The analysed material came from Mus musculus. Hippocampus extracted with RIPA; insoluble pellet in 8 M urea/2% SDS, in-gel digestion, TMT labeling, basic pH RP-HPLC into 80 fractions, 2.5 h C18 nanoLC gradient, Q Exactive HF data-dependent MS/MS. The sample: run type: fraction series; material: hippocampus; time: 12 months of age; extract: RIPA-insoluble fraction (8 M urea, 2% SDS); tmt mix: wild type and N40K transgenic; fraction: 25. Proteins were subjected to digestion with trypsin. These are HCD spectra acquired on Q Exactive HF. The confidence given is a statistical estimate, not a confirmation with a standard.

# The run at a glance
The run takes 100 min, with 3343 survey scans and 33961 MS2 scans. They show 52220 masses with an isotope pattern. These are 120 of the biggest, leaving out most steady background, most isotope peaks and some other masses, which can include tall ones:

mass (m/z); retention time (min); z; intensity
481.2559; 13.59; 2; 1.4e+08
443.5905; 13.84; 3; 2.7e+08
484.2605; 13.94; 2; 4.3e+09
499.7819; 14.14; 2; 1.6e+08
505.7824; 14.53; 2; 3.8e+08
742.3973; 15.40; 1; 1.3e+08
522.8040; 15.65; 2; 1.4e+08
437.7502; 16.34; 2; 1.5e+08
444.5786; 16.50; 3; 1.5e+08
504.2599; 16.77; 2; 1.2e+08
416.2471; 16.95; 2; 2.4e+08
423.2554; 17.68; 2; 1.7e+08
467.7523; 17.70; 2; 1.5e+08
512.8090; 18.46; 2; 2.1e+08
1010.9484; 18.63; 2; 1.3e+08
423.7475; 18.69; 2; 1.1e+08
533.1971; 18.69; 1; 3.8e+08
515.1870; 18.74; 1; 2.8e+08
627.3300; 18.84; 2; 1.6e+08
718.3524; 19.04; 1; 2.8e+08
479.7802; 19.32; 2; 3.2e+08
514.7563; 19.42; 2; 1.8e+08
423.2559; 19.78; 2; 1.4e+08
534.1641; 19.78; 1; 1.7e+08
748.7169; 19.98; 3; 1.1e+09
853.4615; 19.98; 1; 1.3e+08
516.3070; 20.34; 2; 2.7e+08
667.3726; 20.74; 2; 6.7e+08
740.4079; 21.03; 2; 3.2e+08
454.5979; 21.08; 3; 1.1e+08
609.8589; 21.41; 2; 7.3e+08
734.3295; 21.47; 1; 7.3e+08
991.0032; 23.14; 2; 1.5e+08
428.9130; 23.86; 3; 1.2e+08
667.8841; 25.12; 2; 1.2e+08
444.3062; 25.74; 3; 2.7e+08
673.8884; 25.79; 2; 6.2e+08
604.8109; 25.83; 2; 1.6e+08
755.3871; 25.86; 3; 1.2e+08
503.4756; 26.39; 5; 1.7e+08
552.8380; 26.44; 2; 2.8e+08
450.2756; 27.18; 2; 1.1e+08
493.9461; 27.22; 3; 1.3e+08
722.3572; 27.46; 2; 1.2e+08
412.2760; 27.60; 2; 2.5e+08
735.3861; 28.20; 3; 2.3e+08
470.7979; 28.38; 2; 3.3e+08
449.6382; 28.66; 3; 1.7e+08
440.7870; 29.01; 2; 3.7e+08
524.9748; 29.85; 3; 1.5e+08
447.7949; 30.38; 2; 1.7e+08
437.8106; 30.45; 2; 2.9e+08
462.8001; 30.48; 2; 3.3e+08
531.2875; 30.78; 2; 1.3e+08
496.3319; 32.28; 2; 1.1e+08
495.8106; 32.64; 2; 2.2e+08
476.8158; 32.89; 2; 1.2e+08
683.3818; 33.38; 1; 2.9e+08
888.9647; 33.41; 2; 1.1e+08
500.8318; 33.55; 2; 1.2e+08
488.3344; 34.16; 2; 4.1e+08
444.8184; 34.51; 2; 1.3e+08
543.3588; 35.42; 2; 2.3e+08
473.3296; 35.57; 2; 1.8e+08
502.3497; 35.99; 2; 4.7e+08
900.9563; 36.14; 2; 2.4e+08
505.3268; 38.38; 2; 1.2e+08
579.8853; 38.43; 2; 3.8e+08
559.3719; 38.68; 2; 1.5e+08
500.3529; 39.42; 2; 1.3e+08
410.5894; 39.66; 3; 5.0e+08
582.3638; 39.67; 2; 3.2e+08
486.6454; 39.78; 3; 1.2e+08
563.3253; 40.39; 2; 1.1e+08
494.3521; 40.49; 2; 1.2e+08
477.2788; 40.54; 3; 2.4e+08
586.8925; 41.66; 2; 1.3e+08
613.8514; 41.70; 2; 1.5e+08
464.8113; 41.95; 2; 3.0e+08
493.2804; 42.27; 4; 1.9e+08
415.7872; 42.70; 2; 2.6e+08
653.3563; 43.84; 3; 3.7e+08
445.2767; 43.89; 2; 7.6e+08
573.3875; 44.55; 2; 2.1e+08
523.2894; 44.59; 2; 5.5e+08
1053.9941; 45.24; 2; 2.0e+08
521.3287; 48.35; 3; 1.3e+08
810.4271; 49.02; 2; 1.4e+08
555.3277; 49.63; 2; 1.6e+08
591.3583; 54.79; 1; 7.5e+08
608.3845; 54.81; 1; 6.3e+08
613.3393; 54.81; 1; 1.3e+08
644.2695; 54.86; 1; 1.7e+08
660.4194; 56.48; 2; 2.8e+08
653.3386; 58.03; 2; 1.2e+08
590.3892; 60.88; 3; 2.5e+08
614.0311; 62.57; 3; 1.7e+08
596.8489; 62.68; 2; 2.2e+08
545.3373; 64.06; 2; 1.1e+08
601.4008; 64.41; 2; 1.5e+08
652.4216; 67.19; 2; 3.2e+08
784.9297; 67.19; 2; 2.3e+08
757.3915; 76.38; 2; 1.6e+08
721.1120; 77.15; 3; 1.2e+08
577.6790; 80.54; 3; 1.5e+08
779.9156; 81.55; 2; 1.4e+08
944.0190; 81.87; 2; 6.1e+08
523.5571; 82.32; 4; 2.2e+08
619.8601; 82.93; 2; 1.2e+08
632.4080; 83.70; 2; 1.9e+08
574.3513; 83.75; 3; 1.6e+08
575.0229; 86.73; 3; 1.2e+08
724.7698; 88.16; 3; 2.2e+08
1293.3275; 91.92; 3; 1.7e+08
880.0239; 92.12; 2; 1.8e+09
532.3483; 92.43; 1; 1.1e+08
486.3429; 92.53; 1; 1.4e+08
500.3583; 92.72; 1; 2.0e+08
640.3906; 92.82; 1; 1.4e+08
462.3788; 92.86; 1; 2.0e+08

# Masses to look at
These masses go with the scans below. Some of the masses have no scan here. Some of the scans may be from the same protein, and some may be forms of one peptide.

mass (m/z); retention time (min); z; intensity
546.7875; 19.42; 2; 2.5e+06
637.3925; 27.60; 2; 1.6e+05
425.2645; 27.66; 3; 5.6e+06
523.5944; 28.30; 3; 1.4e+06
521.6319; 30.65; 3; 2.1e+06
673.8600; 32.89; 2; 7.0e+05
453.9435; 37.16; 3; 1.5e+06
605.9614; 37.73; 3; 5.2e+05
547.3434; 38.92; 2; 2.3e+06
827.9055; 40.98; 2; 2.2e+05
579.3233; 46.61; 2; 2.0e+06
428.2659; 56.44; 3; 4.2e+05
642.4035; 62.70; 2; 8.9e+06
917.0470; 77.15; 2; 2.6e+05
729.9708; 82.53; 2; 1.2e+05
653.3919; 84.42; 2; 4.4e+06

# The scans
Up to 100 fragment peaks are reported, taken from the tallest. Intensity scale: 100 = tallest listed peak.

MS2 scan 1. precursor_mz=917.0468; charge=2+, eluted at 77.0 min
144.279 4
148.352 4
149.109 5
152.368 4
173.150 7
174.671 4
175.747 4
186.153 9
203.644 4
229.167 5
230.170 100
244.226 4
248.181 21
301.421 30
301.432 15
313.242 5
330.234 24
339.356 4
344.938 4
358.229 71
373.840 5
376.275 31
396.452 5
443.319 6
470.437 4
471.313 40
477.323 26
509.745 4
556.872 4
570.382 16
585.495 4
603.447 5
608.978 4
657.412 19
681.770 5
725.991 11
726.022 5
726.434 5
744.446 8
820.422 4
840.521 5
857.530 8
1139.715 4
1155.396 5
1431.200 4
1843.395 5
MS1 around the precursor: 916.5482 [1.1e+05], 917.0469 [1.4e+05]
Assignments:
mz,ion
230.170,tag ion
330.234,a1
358.229,b1
376.275,y1
443.319,a2
471.313,b2
477.323,y2
570.382,b3
657.412,b4
726.434,b5-H2O
744.446,b5
857.530,b6
Leading candidate: [+229.1629]-QIVSSIQEQITK[+229.1629] isolated at M+1
ID confidence: 0.85
Alternative assignments: [+229.1629]-QIVSSIQEQ[+0.9840]ITK[+229.1629] (confidence 0.10); [+229.1629]-QIVSSIQ[+0.9840]EQITK[+229.1629] (confidence 0.05)
A deamidated peptide is hard to tell from a heavier isotope of the unmodified one.
Protein: Nesprin-1 (Syne1, Q6ZWR6)

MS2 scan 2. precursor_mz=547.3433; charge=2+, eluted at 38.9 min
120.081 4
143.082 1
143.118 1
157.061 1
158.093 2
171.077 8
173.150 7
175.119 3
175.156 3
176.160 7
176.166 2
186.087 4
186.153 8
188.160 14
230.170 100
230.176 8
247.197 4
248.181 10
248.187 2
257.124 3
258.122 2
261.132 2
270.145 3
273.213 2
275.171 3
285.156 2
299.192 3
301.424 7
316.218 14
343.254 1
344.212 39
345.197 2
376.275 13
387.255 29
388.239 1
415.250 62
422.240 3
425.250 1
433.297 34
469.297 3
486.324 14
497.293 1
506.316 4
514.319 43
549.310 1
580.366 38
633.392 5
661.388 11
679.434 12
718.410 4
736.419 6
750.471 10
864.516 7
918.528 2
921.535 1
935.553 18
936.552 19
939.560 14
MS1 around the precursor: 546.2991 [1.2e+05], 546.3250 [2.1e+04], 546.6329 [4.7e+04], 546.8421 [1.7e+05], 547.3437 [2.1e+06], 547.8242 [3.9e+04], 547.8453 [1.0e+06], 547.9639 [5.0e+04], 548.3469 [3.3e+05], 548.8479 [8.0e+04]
Assignments:
mz,ion
120.081,imm. F
230.170,tag ion
343.254,b1
376.275,y1
433.297,y2
486.324,a4
514.319,b4
580.366,y3
633.392,a5
661.388,b5
718.410,b6
Leading candidate: [+229.1629]-LGGGFGK[+229.1629]
ID confidence: 0.25
Alternative assignments: [+229.1629]-LGGGGFK[+229.1629] (confidence 0.25); something unlisted (confidence 0.50)
The peaks leave doubt about the order of one residue pair.

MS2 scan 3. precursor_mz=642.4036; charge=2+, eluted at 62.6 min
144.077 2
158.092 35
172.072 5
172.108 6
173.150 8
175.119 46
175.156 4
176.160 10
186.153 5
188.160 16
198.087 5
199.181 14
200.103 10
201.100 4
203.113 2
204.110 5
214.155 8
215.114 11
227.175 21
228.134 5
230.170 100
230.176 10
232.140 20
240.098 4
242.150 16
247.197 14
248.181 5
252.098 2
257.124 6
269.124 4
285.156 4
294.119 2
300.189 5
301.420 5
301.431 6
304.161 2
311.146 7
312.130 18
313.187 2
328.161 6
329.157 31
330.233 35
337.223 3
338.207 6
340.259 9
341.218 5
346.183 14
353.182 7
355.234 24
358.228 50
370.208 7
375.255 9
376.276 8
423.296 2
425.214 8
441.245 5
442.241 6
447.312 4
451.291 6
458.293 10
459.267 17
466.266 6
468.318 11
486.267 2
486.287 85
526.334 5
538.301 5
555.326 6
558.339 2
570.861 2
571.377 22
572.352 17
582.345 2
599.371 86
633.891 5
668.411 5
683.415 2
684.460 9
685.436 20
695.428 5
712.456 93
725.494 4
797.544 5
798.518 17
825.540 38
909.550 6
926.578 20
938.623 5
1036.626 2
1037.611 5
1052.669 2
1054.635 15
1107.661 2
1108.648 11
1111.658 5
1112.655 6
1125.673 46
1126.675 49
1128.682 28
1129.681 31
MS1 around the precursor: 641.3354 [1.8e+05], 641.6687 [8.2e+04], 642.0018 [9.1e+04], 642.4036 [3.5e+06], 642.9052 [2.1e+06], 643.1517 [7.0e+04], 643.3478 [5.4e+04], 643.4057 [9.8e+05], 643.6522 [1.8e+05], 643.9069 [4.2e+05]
Assignments:
mz,ion
144.077,int(NG-CO)
158.092,y1-NH3
172.072,int(NG)
175.119,y1
199.181,int(LL-CO)
214.155,int(QL-CO)
215.114,y2-NH3
227.175,int(LL)
228.134,int(LN)
230.170,tag ion
232.140,y2
242.150,int(QL)
285.156,int(LNG)
329.157,y3-NH3
330.233,a1
340.259,int(LLL)
341.218,int(LLN)
346.183,y3
355.234,int(QLL)
358.228,b1
442.241,y4-NH3
458.293,a2
459.267,y4
468.318,int(QLLL)
486.287,b2
555.326,y5-NH3
571.377,a3
572.352,y5
582.345,b3-NH3
599.371,b3
633.891,precursor-NH3(2+)
668.411,y6-NH3
684.460,a4
685.436,y6
695.428,b4-NH3
712.456,b4
797.544,a5
798.518,y7
825.540,b5
909.550,y8-NH3
926.578,y8
938.623,b6
1052.669,b7
Leading candidate: [+229.1629]-QQLLLLNGR
ID confidence: 0.99
Protein: Nesprin-1 (Syne1, Q6ZWR6)

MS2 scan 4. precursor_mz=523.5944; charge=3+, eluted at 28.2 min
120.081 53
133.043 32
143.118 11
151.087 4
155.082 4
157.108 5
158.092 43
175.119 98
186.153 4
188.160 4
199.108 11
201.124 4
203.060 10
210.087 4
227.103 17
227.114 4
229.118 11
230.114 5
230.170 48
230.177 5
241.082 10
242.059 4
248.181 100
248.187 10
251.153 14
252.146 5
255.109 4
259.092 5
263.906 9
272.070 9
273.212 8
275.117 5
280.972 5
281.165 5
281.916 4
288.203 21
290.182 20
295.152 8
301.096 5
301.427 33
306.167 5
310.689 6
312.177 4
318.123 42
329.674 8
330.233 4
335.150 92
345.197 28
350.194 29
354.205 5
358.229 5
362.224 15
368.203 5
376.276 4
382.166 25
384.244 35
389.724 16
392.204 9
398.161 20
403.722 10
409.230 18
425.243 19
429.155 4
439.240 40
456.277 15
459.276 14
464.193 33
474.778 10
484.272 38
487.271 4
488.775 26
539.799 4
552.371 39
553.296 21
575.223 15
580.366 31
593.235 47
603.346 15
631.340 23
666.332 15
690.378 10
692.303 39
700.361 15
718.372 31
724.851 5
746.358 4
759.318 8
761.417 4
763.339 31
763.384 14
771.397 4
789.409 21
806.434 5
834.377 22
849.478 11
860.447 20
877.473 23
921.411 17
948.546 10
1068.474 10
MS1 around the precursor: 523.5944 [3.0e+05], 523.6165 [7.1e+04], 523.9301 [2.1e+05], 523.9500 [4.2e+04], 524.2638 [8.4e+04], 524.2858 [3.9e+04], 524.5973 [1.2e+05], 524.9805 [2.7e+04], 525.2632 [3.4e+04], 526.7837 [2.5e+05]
Assignments:
mz,ion
120.081,imm. F
133.043,imm. C(cam)
157.108,y1-H2O
158.092,y1-NH3
175.119,y1
201.124,int(VE-CO)
229.118,int(VE)
230.114,int(SAA)
230.170,tag ion
241.082,int(EE-H2O)
251.153,b2(2+)
259.092,int(EE)
318.123,y2-NH3
335.150,y2
345.197,b1
368.203,b4(2+)
403.722,b5(2+)
439.240,b6(2+)
464.193,y3
484.272,b2-NH3
488.775,b7(2+)
553.296,b8(2+)
575.223,y4-H2O
593.235,y4
631.340,b3-NH3
692.303,y5
718.372,b4-NH3
763.339,y6
789.409,b5-NH3
806.434,b5
834.377,y7
849.478,a6
860.447,b6-NH3
877.473,b6
921.411,y8
1068.474,y9
Leading candidate: [+229.1629]-DRFSAAVEEC[+57.0215]R
ID confidence: 0.99
Protein: Nesprin-1 (Syne1, Q6ZWR6)

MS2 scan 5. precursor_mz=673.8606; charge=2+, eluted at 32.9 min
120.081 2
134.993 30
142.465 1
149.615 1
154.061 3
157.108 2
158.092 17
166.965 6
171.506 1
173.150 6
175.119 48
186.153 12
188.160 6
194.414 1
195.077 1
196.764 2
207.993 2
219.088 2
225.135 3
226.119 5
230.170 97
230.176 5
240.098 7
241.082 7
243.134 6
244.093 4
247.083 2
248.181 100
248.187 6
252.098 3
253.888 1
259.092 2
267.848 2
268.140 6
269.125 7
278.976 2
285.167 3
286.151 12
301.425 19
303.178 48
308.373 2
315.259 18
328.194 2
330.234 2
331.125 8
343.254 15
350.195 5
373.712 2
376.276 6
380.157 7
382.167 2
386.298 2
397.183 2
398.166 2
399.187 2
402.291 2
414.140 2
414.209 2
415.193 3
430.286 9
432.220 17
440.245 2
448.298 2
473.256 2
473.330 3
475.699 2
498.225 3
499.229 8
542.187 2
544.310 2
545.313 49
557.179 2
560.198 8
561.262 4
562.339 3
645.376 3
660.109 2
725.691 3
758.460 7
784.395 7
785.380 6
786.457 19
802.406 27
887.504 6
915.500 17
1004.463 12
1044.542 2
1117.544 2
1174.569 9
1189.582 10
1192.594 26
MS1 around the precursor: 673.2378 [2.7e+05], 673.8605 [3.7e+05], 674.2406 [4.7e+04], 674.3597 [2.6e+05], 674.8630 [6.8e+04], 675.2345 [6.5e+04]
Assignments:
mz,ion
157.108,y1-H2O
158.092,y1-NH3
175.119,y1
230.170,tag ion
285.167,y2-H2O
286.151,y2-NH3
303.178,y2
315.259,a1
331.125,int(SDQ)
343.254,b1
402.291,a2
414.209,y3-H2O
415.193,y3-NH3
430.286,b2
432.220,y3
545.313,b3
561.262,y4
758.460,a5
784.395,y6-H2O
785.380,y6-NH3
786.457,b5
802.406,y6
887.504,a6
915.500,b6
1004.463,y8
1044.542,b7
Leading candidate: [+229.1629]-LSDQLEEQR
ID confidence: 0.99
Protein: Nesprin-1 (Syne1, Q6ZWR6)

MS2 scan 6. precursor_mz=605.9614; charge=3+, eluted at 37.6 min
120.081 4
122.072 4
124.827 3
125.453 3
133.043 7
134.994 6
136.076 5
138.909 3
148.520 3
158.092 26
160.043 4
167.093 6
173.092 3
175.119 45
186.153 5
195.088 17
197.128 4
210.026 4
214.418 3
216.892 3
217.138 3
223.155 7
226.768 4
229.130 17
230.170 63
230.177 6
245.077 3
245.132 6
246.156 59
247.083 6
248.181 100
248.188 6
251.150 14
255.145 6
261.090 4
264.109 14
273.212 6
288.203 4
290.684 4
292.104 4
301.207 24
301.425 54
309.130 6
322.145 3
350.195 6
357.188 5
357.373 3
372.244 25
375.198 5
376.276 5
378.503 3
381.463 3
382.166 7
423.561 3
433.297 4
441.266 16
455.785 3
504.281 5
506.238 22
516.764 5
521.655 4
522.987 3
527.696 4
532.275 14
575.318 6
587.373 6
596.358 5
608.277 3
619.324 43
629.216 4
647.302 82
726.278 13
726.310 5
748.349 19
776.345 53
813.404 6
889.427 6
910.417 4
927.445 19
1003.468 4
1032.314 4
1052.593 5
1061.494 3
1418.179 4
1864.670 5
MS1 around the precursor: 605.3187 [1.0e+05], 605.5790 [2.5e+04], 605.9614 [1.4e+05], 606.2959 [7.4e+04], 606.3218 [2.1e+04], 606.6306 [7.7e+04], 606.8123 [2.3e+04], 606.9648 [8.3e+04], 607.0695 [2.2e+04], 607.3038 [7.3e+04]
Assignments:
mz,ion
133.043,imm. C(cam)
158.092,y1-NH3
167.093,int(GH-CO)
175.119,y1
195.088,int(GH)
217.138,int(LM-CO)
223.155,int(HL-CO)
229.130,y2-NH3
230.170,tag ion
245.077,int(DE)
245.132,int(LM)
246.156,y2
251.150,int(HL)
261.090,int(ME)
273.212,a1
301.207,b1
309.130,int(NGH)
357.188,y3-H2O
372.244,b2
375.198,y3
504.281,a3
506.238,y4
532.275,b3
619.324,y5
647.302,b4
748.349,a5
776.345,b5
813.404,y7
889.427,b6
910.417,y8-NH3
927.445,y8
1003.468,b7
Leading candidate: [+229.1629]-AAC[+57.0215]DEINGHLMEAR
ID confidence: 0.99
Protein: Nesprin-1 (Syne1, Q6ZWR6)

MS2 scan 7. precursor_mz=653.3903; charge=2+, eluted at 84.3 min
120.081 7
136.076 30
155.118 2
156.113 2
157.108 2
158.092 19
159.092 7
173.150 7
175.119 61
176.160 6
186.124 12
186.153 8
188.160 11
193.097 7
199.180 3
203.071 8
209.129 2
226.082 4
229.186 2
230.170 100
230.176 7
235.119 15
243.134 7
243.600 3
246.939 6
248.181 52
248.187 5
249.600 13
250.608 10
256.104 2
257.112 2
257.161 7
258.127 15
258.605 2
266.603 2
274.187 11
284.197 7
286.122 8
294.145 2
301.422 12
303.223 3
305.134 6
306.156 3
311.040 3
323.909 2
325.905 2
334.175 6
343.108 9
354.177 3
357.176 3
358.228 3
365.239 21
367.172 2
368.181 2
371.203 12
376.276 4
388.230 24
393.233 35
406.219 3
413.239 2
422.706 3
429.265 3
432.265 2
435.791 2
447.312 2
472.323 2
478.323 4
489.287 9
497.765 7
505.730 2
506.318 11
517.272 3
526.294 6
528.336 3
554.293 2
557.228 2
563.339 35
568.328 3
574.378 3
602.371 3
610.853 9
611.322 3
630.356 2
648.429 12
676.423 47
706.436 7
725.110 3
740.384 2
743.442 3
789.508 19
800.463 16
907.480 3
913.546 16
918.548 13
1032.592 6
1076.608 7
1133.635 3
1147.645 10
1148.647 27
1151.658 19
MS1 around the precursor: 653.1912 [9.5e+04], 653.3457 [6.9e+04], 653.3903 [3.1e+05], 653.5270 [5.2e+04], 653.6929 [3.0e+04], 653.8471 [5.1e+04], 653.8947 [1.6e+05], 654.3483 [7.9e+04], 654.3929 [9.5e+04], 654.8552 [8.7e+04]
Assignments:
mz,ion
136.076,imm. Y
157.108,y1-H2O
158.092,y1-NH3
175.119,y1
230.170,tag ion
243.134,int(LE)
257.161,y2-NH3
274.187,y2
284.197,int(LGL)
357.176,int(LEN)
365.239,a1
371.203,y3-NH3
388.230,y3
393.233,b1
413.239,int(GLLE)
478.323,a2
506.318,b2
517.272,y4
563.339,b3
630.356,y5
648.429,a4
676.423,b4
743.442,y6
789.508,b5
800.463,y7
913.546,y8
918.548,b6
1032.592,b7
Leading candidate: [+229.1629]-YLGLLENVR
ID confidence: 0.99
Protein: Unconventional myosin-Id (Myo1d, Q5SYD0) (or a close relative)

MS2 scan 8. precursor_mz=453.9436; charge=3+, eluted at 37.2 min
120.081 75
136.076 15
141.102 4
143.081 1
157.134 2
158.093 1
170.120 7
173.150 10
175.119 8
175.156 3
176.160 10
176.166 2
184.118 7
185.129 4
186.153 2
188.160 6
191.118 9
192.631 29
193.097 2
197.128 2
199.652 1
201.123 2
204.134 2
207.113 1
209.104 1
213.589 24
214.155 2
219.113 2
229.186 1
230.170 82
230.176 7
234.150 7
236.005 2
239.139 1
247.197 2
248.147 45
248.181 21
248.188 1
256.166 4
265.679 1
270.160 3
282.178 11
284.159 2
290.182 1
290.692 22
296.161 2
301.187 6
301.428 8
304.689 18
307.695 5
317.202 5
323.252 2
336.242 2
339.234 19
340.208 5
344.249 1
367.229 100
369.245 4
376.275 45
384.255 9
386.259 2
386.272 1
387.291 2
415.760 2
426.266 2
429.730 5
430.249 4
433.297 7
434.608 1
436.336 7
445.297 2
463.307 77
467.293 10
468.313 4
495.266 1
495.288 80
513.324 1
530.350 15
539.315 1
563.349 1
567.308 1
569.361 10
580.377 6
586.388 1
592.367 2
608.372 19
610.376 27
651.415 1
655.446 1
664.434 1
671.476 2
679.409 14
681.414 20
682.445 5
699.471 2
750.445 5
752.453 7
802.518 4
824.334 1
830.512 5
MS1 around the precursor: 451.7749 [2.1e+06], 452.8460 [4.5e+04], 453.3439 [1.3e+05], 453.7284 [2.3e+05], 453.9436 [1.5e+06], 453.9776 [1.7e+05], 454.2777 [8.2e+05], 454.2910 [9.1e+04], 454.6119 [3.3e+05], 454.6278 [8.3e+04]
Assignments:
mz,ion
120.081,imm. F
143.081,int(AA)
157.134,int(LA-CO)
184.118,b1(2+)
185.129,int(LA)
191.118,int(AF-CO)
219.113,int(AF)
230.170,tag ion
239.139,b2-H2O(2+)
248.147,b2(2+)
256.166,int(LAA)
304.689,b3(2+)
339.234,a1
340.208,b4(2+)
367.229,b1
376.275,y1
445.297,y2-H2O
463.307,y2
467.293,a2
495.288,b2
580.377,a3
592.367,y3-H2O
608.372,b3
610.376,y3
651.415,a4
679.409,b4
681.414,y4
750.445,b5
752.453,y5
Leading candidate: [+229.1629]-HQLAAFSK[+229.1629]
ID confidence: 0.99
Protein: Talin-2 (Tln2, Q71LX4)

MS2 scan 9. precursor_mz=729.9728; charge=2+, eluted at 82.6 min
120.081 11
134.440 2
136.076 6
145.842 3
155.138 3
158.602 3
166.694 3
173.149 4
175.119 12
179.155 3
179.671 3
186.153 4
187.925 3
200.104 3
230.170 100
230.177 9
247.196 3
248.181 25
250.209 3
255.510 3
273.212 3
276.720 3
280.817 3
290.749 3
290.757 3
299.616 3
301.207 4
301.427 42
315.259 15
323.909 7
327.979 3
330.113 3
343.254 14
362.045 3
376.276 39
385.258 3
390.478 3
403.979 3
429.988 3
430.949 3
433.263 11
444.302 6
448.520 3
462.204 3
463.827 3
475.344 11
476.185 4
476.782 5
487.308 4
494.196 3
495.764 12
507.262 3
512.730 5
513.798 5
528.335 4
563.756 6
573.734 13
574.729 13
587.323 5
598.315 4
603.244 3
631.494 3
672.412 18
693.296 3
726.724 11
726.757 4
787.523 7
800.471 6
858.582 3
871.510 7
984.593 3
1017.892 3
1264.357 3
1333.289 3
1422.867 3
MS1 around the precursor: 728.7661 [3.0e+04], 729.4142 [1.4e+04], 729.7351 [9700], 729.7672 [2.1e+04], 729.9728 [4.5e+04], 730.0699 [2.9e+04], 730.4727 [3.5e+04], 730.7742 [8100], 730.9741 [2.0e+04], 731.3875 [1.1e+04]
Assignments:
mz,ion
230.170,tag ion
315.259,a1
343.254,b1
376.276,y1
444.302,b2
475.344,y2
672.412,b4
787.523,y5
800.471,b5
871.510,b6
984.593,b7
Leading candidate: [+229.1629]-LTLDQALVK[+229.1629]
ID confidence: 0.99
Protein: Nesprin-1 (Syne1, Q6ZWR6)

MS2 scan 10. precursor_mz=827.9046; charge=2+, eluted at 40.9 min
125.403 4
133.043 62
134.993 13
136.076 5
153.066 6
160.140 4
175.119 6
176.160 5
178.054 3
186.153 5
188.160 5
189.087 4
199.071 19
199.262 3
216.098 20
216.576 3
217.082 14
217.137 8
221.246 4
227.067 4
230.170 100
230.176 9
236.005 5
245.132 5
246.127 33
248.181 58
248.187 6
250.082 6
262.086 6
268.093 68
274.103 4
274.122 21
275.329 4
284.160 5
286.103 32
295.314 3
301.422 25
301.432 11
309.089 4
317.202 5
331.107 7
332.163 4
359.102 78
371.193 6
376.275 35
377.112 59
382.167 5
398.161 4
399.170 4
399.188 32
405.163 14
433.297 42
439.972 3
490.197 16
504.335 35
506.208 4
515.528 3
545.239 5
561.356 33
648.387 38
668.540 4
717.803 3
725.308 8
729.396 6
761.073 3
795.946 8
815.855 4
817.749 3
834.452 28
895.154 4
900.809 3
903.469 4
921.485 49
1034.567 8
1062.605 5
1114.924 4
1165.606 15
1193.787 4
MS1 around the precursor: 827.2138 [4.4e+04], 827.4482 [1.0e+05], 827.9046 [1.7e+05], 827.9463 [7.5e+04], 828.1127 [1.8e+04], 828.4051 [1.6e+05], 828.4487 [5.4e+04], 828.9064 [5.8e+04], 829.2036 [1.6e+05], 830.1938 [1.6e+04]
Assignments:
mz,ion
133.043,imm. C(cam)
189.087,a2
199.071,b2-H2O
216.098,int(SGA)
217.082,b2
230.170,tag ion
274.103,int(SGE)
332.163,int(MIS)
359.102,b3-H2O
376.275,y1
377.112,b3
405.163,int(C[+57.0215]IM)
433.297,y2
490.197,b4
504.335,y3
506.208,int(TC[+57.0215]IM)
561.356,y4
648.387,y5
834.452,y7
903.469,y8-H2O
921.485,y8
1034.567,y9
1165.606,y10
Leading candidate: DTC[+57.0215]IMISGESGAGK[+229.1629]
ID confidence: 0.99
Protein: Unconventional myosin-Id (Myo1d, Q5SYD0)

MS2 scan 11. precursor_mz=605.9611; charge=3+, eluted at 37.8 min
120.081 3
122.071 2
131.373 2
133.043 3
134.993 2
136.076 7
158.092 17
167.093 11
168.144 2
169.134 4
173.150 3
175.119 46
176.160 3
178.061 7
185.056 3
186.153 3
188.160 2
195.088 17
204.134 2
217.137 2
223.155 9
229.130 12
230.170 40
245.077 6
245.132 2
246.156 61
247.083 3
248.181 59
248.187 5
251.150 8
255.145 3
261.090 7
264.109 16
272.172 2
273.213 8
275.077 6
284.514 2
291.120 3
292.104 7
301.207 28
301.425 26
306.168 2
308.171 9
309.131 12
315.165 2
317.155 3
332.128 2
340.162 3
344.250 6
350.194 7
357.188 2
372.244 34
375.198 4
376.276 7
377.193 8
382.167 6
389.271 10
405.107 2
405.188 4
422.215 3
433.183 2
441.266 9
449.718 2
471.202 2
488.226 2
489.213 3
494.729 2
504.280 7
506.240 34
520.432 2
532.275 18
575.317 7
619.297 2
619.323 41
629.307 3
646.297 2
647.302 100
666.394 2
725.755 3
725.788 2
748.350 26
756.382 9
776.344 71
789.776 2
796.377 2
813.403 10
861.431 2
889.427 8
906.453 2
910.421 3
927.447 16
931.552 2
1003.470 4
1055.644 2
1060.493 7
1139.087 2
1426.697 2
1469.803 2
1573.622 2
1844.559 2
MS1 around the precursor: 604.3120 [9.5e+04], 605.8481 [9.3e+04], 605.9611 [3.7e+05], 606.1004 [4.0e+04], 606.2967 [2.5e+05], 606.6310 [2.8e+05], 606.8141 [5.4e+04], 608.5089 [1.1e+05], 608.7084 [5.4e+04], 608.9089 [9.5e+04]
The same precursor as scan 6 and at about the same time. The peaks in common include scan 6's b7, y1, y2, y3, y4, y5, y7 and y8.
Assignments:
mz,ion
133.043,imm. C(cam)
158.092,y1-NH3
167.093,int(GH-CO)
175.119,y1
195.088,int(GH)
217.137,int(LM-CO)
223.155,int(HL-CO)
229.130,y2-NH3
230.170,tag ion
245.077,int(DE)
245.132,int(LM)
246.156,y2
251.150,int(HL)
261.090,int(ME)
273.213,a1
301.207,b1
308.171,int(GHL)
309.131,int(NGH)
332.128,int(MEA)
344.250,a2
357.188,y3-H2O
372.244,b2
375.198,y3
405.107,int(C[+57.0215]DE)
422.215,int(INGH)
488.226,y4-H2O
489.213,y4-NH3
504.280,a3
506.240,y4
532.275,b3
619.323,y5
647.302,b4
748.350,a5
756.382,y6
776.344,b5
796.377,y7-NH3
813.403,y7
861.431,a6
889.427,b6
910.421,y8-NH3
927.447,y8
1003.470,b7
1060.493,b8
Leading candidate: [+229.1629]-AAC[+57.0215]DEINGHLMEAR
ID confidence: 0.99
Protein: Nesprin-1 (Syne1, Q6ZWR6)

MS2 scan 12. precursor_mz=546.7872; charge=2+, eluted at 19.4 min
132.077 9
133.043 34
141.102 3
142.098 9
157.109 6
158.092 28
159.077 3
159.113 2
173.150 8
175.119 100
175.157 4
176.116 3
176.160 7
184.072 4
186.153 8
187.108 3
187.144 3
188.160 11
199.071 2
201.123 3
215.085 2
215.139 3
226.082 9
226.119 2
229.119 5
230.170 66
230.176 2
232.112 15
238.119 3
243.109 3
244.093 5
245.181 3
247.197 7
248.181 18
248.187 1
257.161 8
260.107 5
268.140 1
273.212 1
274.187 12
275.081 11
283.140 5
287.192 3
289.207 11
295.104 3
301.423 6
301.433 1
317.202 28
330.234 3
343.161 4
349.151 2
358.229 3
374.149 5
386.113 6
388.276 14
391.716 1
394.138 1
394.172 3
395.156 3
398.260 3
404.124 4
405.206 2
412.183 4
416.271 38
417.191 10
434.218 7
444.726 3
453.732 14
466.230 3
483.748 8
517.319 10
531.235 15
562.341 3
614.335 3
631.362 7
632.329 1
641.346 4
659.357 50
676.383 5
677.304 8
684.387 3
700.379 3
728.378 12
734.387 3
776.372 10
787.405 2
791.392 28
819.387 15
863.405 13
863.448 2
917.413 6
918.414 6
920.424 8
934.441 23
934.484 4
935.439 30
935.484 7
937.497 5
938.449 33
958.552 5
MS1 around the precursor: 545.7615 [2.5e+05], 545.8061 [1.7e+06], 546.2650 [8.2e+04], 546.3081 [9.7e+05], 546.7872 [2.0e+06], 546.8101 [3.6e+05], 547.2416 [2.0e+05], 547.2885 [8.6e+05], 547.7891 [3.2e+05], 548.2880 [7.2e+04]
Assignments:
mz,ion
133.043,imm. C(cam)
157.109,y1-H2O
158.092,y1-NH3
175.119,y1
230.170,tag ion
257.161,y2-NH3
274.187,y2
289.207,a1
317.202,b1
343.161,int(VEN)
374.149,int(NC[+57.0215]V)
386.113,int(ENC[+57.0215]-H2O)
388.276,a2
398.260,b2-H2O
404.124,int(ENC[+57.0215])
416.271,b2
417.191,y3-NH3
434.218,y3
517.319,a3
531.235,y4-NH3
631.362,a4
641.346,b4-H2O
659.357,b4
677.304,y5
776.372,y6
791.392,a5
819.387,b5
Leading candidate: [+229.1629]-SVENC[+57.0215]VR
ID confidence: 0.98
Protein: Talin-2 (Tln2, Q71LX4)

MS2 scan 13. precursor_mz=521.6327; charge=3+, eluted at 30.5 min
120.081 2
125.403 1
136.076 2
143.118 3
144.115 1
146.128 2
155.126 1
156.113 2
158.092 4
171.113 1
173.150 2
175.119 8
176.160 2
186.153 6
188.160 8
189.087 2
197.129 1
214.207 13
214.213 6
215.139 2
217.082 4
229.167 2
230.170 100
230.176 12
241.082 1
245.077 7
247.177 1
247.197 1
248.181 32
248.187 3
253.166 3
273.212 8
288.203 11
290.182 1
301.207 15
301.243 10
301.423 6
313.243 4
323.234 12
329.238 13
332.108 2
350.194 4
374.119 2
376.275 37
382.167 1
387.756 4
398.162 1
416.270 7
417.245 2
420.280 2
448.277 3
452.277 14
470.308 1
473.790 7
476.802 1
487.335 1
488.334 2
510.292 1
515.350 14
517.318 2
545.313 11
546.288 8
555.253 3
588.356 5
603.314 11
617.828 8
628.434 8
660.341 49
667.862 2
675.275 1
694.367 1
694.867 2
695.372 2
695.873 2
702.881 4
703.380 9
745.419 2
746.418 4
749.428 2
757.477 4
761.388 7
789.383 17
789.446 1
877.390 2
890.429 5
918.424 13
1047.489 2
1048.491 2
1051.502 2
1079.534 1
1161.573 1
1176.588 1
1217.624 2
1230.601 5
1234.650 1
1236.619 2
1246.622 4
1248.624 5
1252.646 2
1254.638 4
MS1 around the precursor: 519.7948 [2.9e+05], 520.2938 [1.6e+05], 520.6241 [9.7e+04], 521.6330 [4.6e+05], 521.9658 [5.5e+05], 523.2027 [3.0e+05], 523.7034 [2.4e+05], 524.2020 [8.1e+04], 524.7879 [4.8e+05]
Assignments:
mz,ion
230.170,tag ion
301.243,a1
323.234,y3(2+)
329.238,b1
332.108,int(SED)
374.119,int(EDE)
376.275,y1
387.756,y4(2+)
416.270,b2
452.277,y5(2+)
515.350,y2-NH3
517.318,a3
545.313,b3
617.828,y8(2+)
628.434,y3-NH3
660.341,b4
757.477,y4-NH3
761.388,a5
789.383,b5
890.429,a6
918.424,b6
1217.624,y8-NH3
1234.650,y8
Leading candidate: [+229.1629]-VSEDEELRK[+229.1629]
ID confidence: 0.99
Protein: Tudor and KH domain-containing protein (Tdrkh, Q80VL1)

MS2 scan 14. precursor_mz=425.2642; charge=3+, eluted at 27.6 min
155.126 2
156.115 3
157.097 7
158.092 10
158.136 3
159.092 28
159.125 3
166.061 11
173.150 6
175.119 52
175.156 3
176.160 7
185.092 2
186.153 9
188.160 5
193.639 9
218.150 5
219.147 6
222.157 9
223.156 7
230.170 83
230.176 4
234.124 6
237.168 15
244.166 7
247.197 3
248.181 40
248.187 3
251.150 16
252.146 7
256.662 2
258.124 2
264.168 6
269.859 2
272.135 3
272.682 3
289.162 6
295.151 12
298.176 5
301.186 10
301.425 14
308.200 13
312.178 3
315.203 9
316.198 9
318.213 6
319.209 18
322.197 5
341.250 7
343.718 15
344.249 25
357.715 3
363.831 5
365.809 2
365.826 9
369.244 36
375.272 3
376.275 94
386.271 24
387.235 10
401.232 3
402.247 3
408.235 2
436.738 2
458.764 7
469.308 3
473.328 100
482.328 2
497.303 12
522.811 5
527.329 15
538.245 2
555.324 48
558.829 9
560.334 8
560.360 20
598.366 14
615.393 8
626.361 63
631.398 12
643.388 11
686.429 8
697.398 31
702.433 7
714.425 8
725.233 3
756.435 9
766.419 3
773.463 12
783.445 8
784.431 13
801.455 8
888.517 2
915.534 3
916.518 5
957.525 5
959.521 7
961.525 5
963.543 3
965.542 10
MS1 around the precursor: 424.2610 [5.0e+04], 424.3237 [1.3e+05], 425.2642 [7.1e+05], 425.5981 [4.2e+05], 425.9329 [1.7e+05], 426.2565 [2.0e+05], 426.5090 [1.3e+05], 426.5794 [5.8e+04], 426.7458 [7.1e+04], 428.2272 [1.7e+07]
Assignments:
mz,ion
157.097,int(SP-CO)
159.092,imm. W
185.092,int(SP)
193.639,b1(2+)
230.170,tag ion
237.168,y2(2+)
258.124,int(WA)
322.197,b3(2+)
357.715,b4(2+)
376.275,y1
386.271,b1
401.232,b5(2+)
473.328,y2
555.324,b2-NH3
560.360,y3
615.393,a3
626.361,b3-NH3
631.398,y4
643.388,b3
686.429,a4
697.398,b4-NH3
702.433,y5
714.425,b4
773.463,a5
783.445,b5-H2O
784.431,b5-NH3
801.455,b5
888.517,y6
Leading candidate: [+229.1629]-RWAASPK[+229.1629]
ID confidence: 0.99
Protein: Talin-2 (Tln2, Q71LX4) (or a close relative)

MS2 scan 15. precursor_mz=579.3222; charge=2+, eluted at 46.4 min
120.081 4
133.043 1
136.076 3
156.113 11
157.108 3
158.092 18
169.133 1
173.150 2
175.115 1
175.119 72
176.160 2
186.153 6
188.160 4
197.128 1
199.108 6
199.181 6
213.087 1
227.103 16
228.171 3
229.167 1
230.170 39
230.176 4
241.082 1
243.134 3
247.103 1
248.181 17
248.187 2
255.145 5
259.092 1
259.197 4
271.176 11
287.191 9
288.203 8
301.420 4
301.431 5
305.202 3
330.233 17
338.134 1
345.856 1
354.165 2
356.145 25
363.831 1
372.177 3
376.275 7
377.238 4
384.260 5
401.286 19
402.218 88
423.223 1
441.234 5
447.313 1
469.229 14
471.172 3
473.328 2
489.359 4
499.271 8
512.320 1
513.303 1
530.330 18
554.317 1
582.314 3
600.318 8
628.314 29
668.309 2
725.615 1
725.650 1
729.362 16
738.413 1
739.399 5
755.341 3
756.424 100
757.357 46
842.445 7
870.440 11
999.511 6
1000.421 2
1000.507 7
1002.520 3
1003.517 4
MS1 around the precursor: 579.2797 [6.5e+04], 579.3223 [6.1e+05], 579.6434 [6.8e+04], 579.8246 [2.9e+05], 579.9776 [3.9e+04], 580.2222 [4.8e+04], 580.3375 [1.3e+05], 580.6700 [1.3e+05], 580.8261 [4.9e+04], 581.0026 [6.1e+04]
Assignments:
mz,ion
157.108,y1-H2O
158.092,y1-NH3
175.119,y1
199.108,int(PE-CO)
213.087,int(DP)
227.103,int(PE)
230.170,tag ion
241.082,int(EE-H2O)
243.134,int(EL)
259.092,int(EE)
259.197,a1
271.176,y2-NH3
287.191,b1
288.203,y2
338.134,int(PEE-H2O)
354.165,int(EEL-H2O)
356.145,int(PEE)
372.177,int(EEL)
384.260,y3-NH3
401.286,y3
402.218,b2
469.229,int(PEEL)
471.172,int(DPEE)
499.271,b3
512.320,y4-H2O
513.303,y4-NH3
530.330,y4
582.314,int(PEELL)
600.318,a4
628.314,b4
729.362,a5
738.413,y6-H2O
739.399,y6-NH3
756.424,y6
757.357,b5
842.445,a6
870.440,b6
Leading candidate: [+229.1629]-GDPEELLR
ID confidence: 0.99
Protein: Nesprin-1 (Syne1, Q6ZWR6)

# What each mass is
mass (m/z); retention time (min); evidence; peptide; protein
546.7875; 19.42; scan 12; [+229.1629]-SVENC[+57.0215]VR; Tln2
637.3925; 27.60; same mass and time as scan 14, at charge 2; [+229.1629]-RWAASPK[+229.1629]; Tln2 (or a close relative)
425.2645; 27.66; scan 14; [+229.1629]-RWAASPK[+229.1629]; Tln2 (or a close relative)
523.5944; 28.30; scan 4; [+229.1629]-DRFSAAVEEC[+57.0215]R; Syne1
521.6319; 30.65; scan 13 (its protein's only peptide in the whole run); [+229.1629]-VSEDEELRK[+229.1629]; Tdrkh (rests on one peptide)
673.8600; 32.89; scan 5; [+229.1629]-LSDQLEEQR; Syne1
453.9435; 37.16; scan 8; [+229.1629]-HQLAAFSK[+229.1629]; Tln2
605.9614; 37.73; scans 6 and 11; [+229.1629]-AAC[+57.0215]DEINGHLMEAR; Syne1
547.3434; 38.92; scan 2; [+229.1629]-LGGGFGK[+229.1629] (only a guess); -
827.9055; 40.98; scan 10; DTC[+57.0215]IMISGESGAGK[+229.1629]; Myo1d
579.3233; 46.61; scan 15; [+229.1629]-GDPEELLR; Syne1
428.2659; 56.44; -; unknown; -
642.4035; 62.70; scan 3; [+229.1629]-QQLLLLNGR; Syne1
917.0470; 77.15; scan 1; [+229.1629]-QIVSSIQEQITK[+229.1629] isolated at M+1; Syne1
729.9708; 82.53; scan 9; [+229.1629]-LTLDQALVK[+229.1629]; Syne1
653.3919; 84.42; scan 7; [+229.1629]-YLGLLENVR; Myo1d (or a close relative)

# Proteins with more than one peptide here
- Scans 1, 3, 4, 5, 6, 9, 11 and 15: 7 peptides of Nesprin-1 (Syne1, Q6ZWR6). These scans cover residues 378-386, 681-689, 954-961, 1029-1039, 2478-2489, 6081-6089 and 7140-7153 of its 8799 residues.
- Scans 7 and 10: 2 peptides of Unconventional myosin-Id (Myo1d, Q5SYD0). These scans cover residues 95-108 and 612-620 of its 1006 residues. 1 of the peptides could also come from a close relative.
- Scans 8, 12 and 14: 3 peptides of Talin-2 (Tln2, Q71LX4). These scans cover residues 361-367, 750-756 and 2179-2186 of its 2375 residues. 1 of the peptides could also come from a close relative.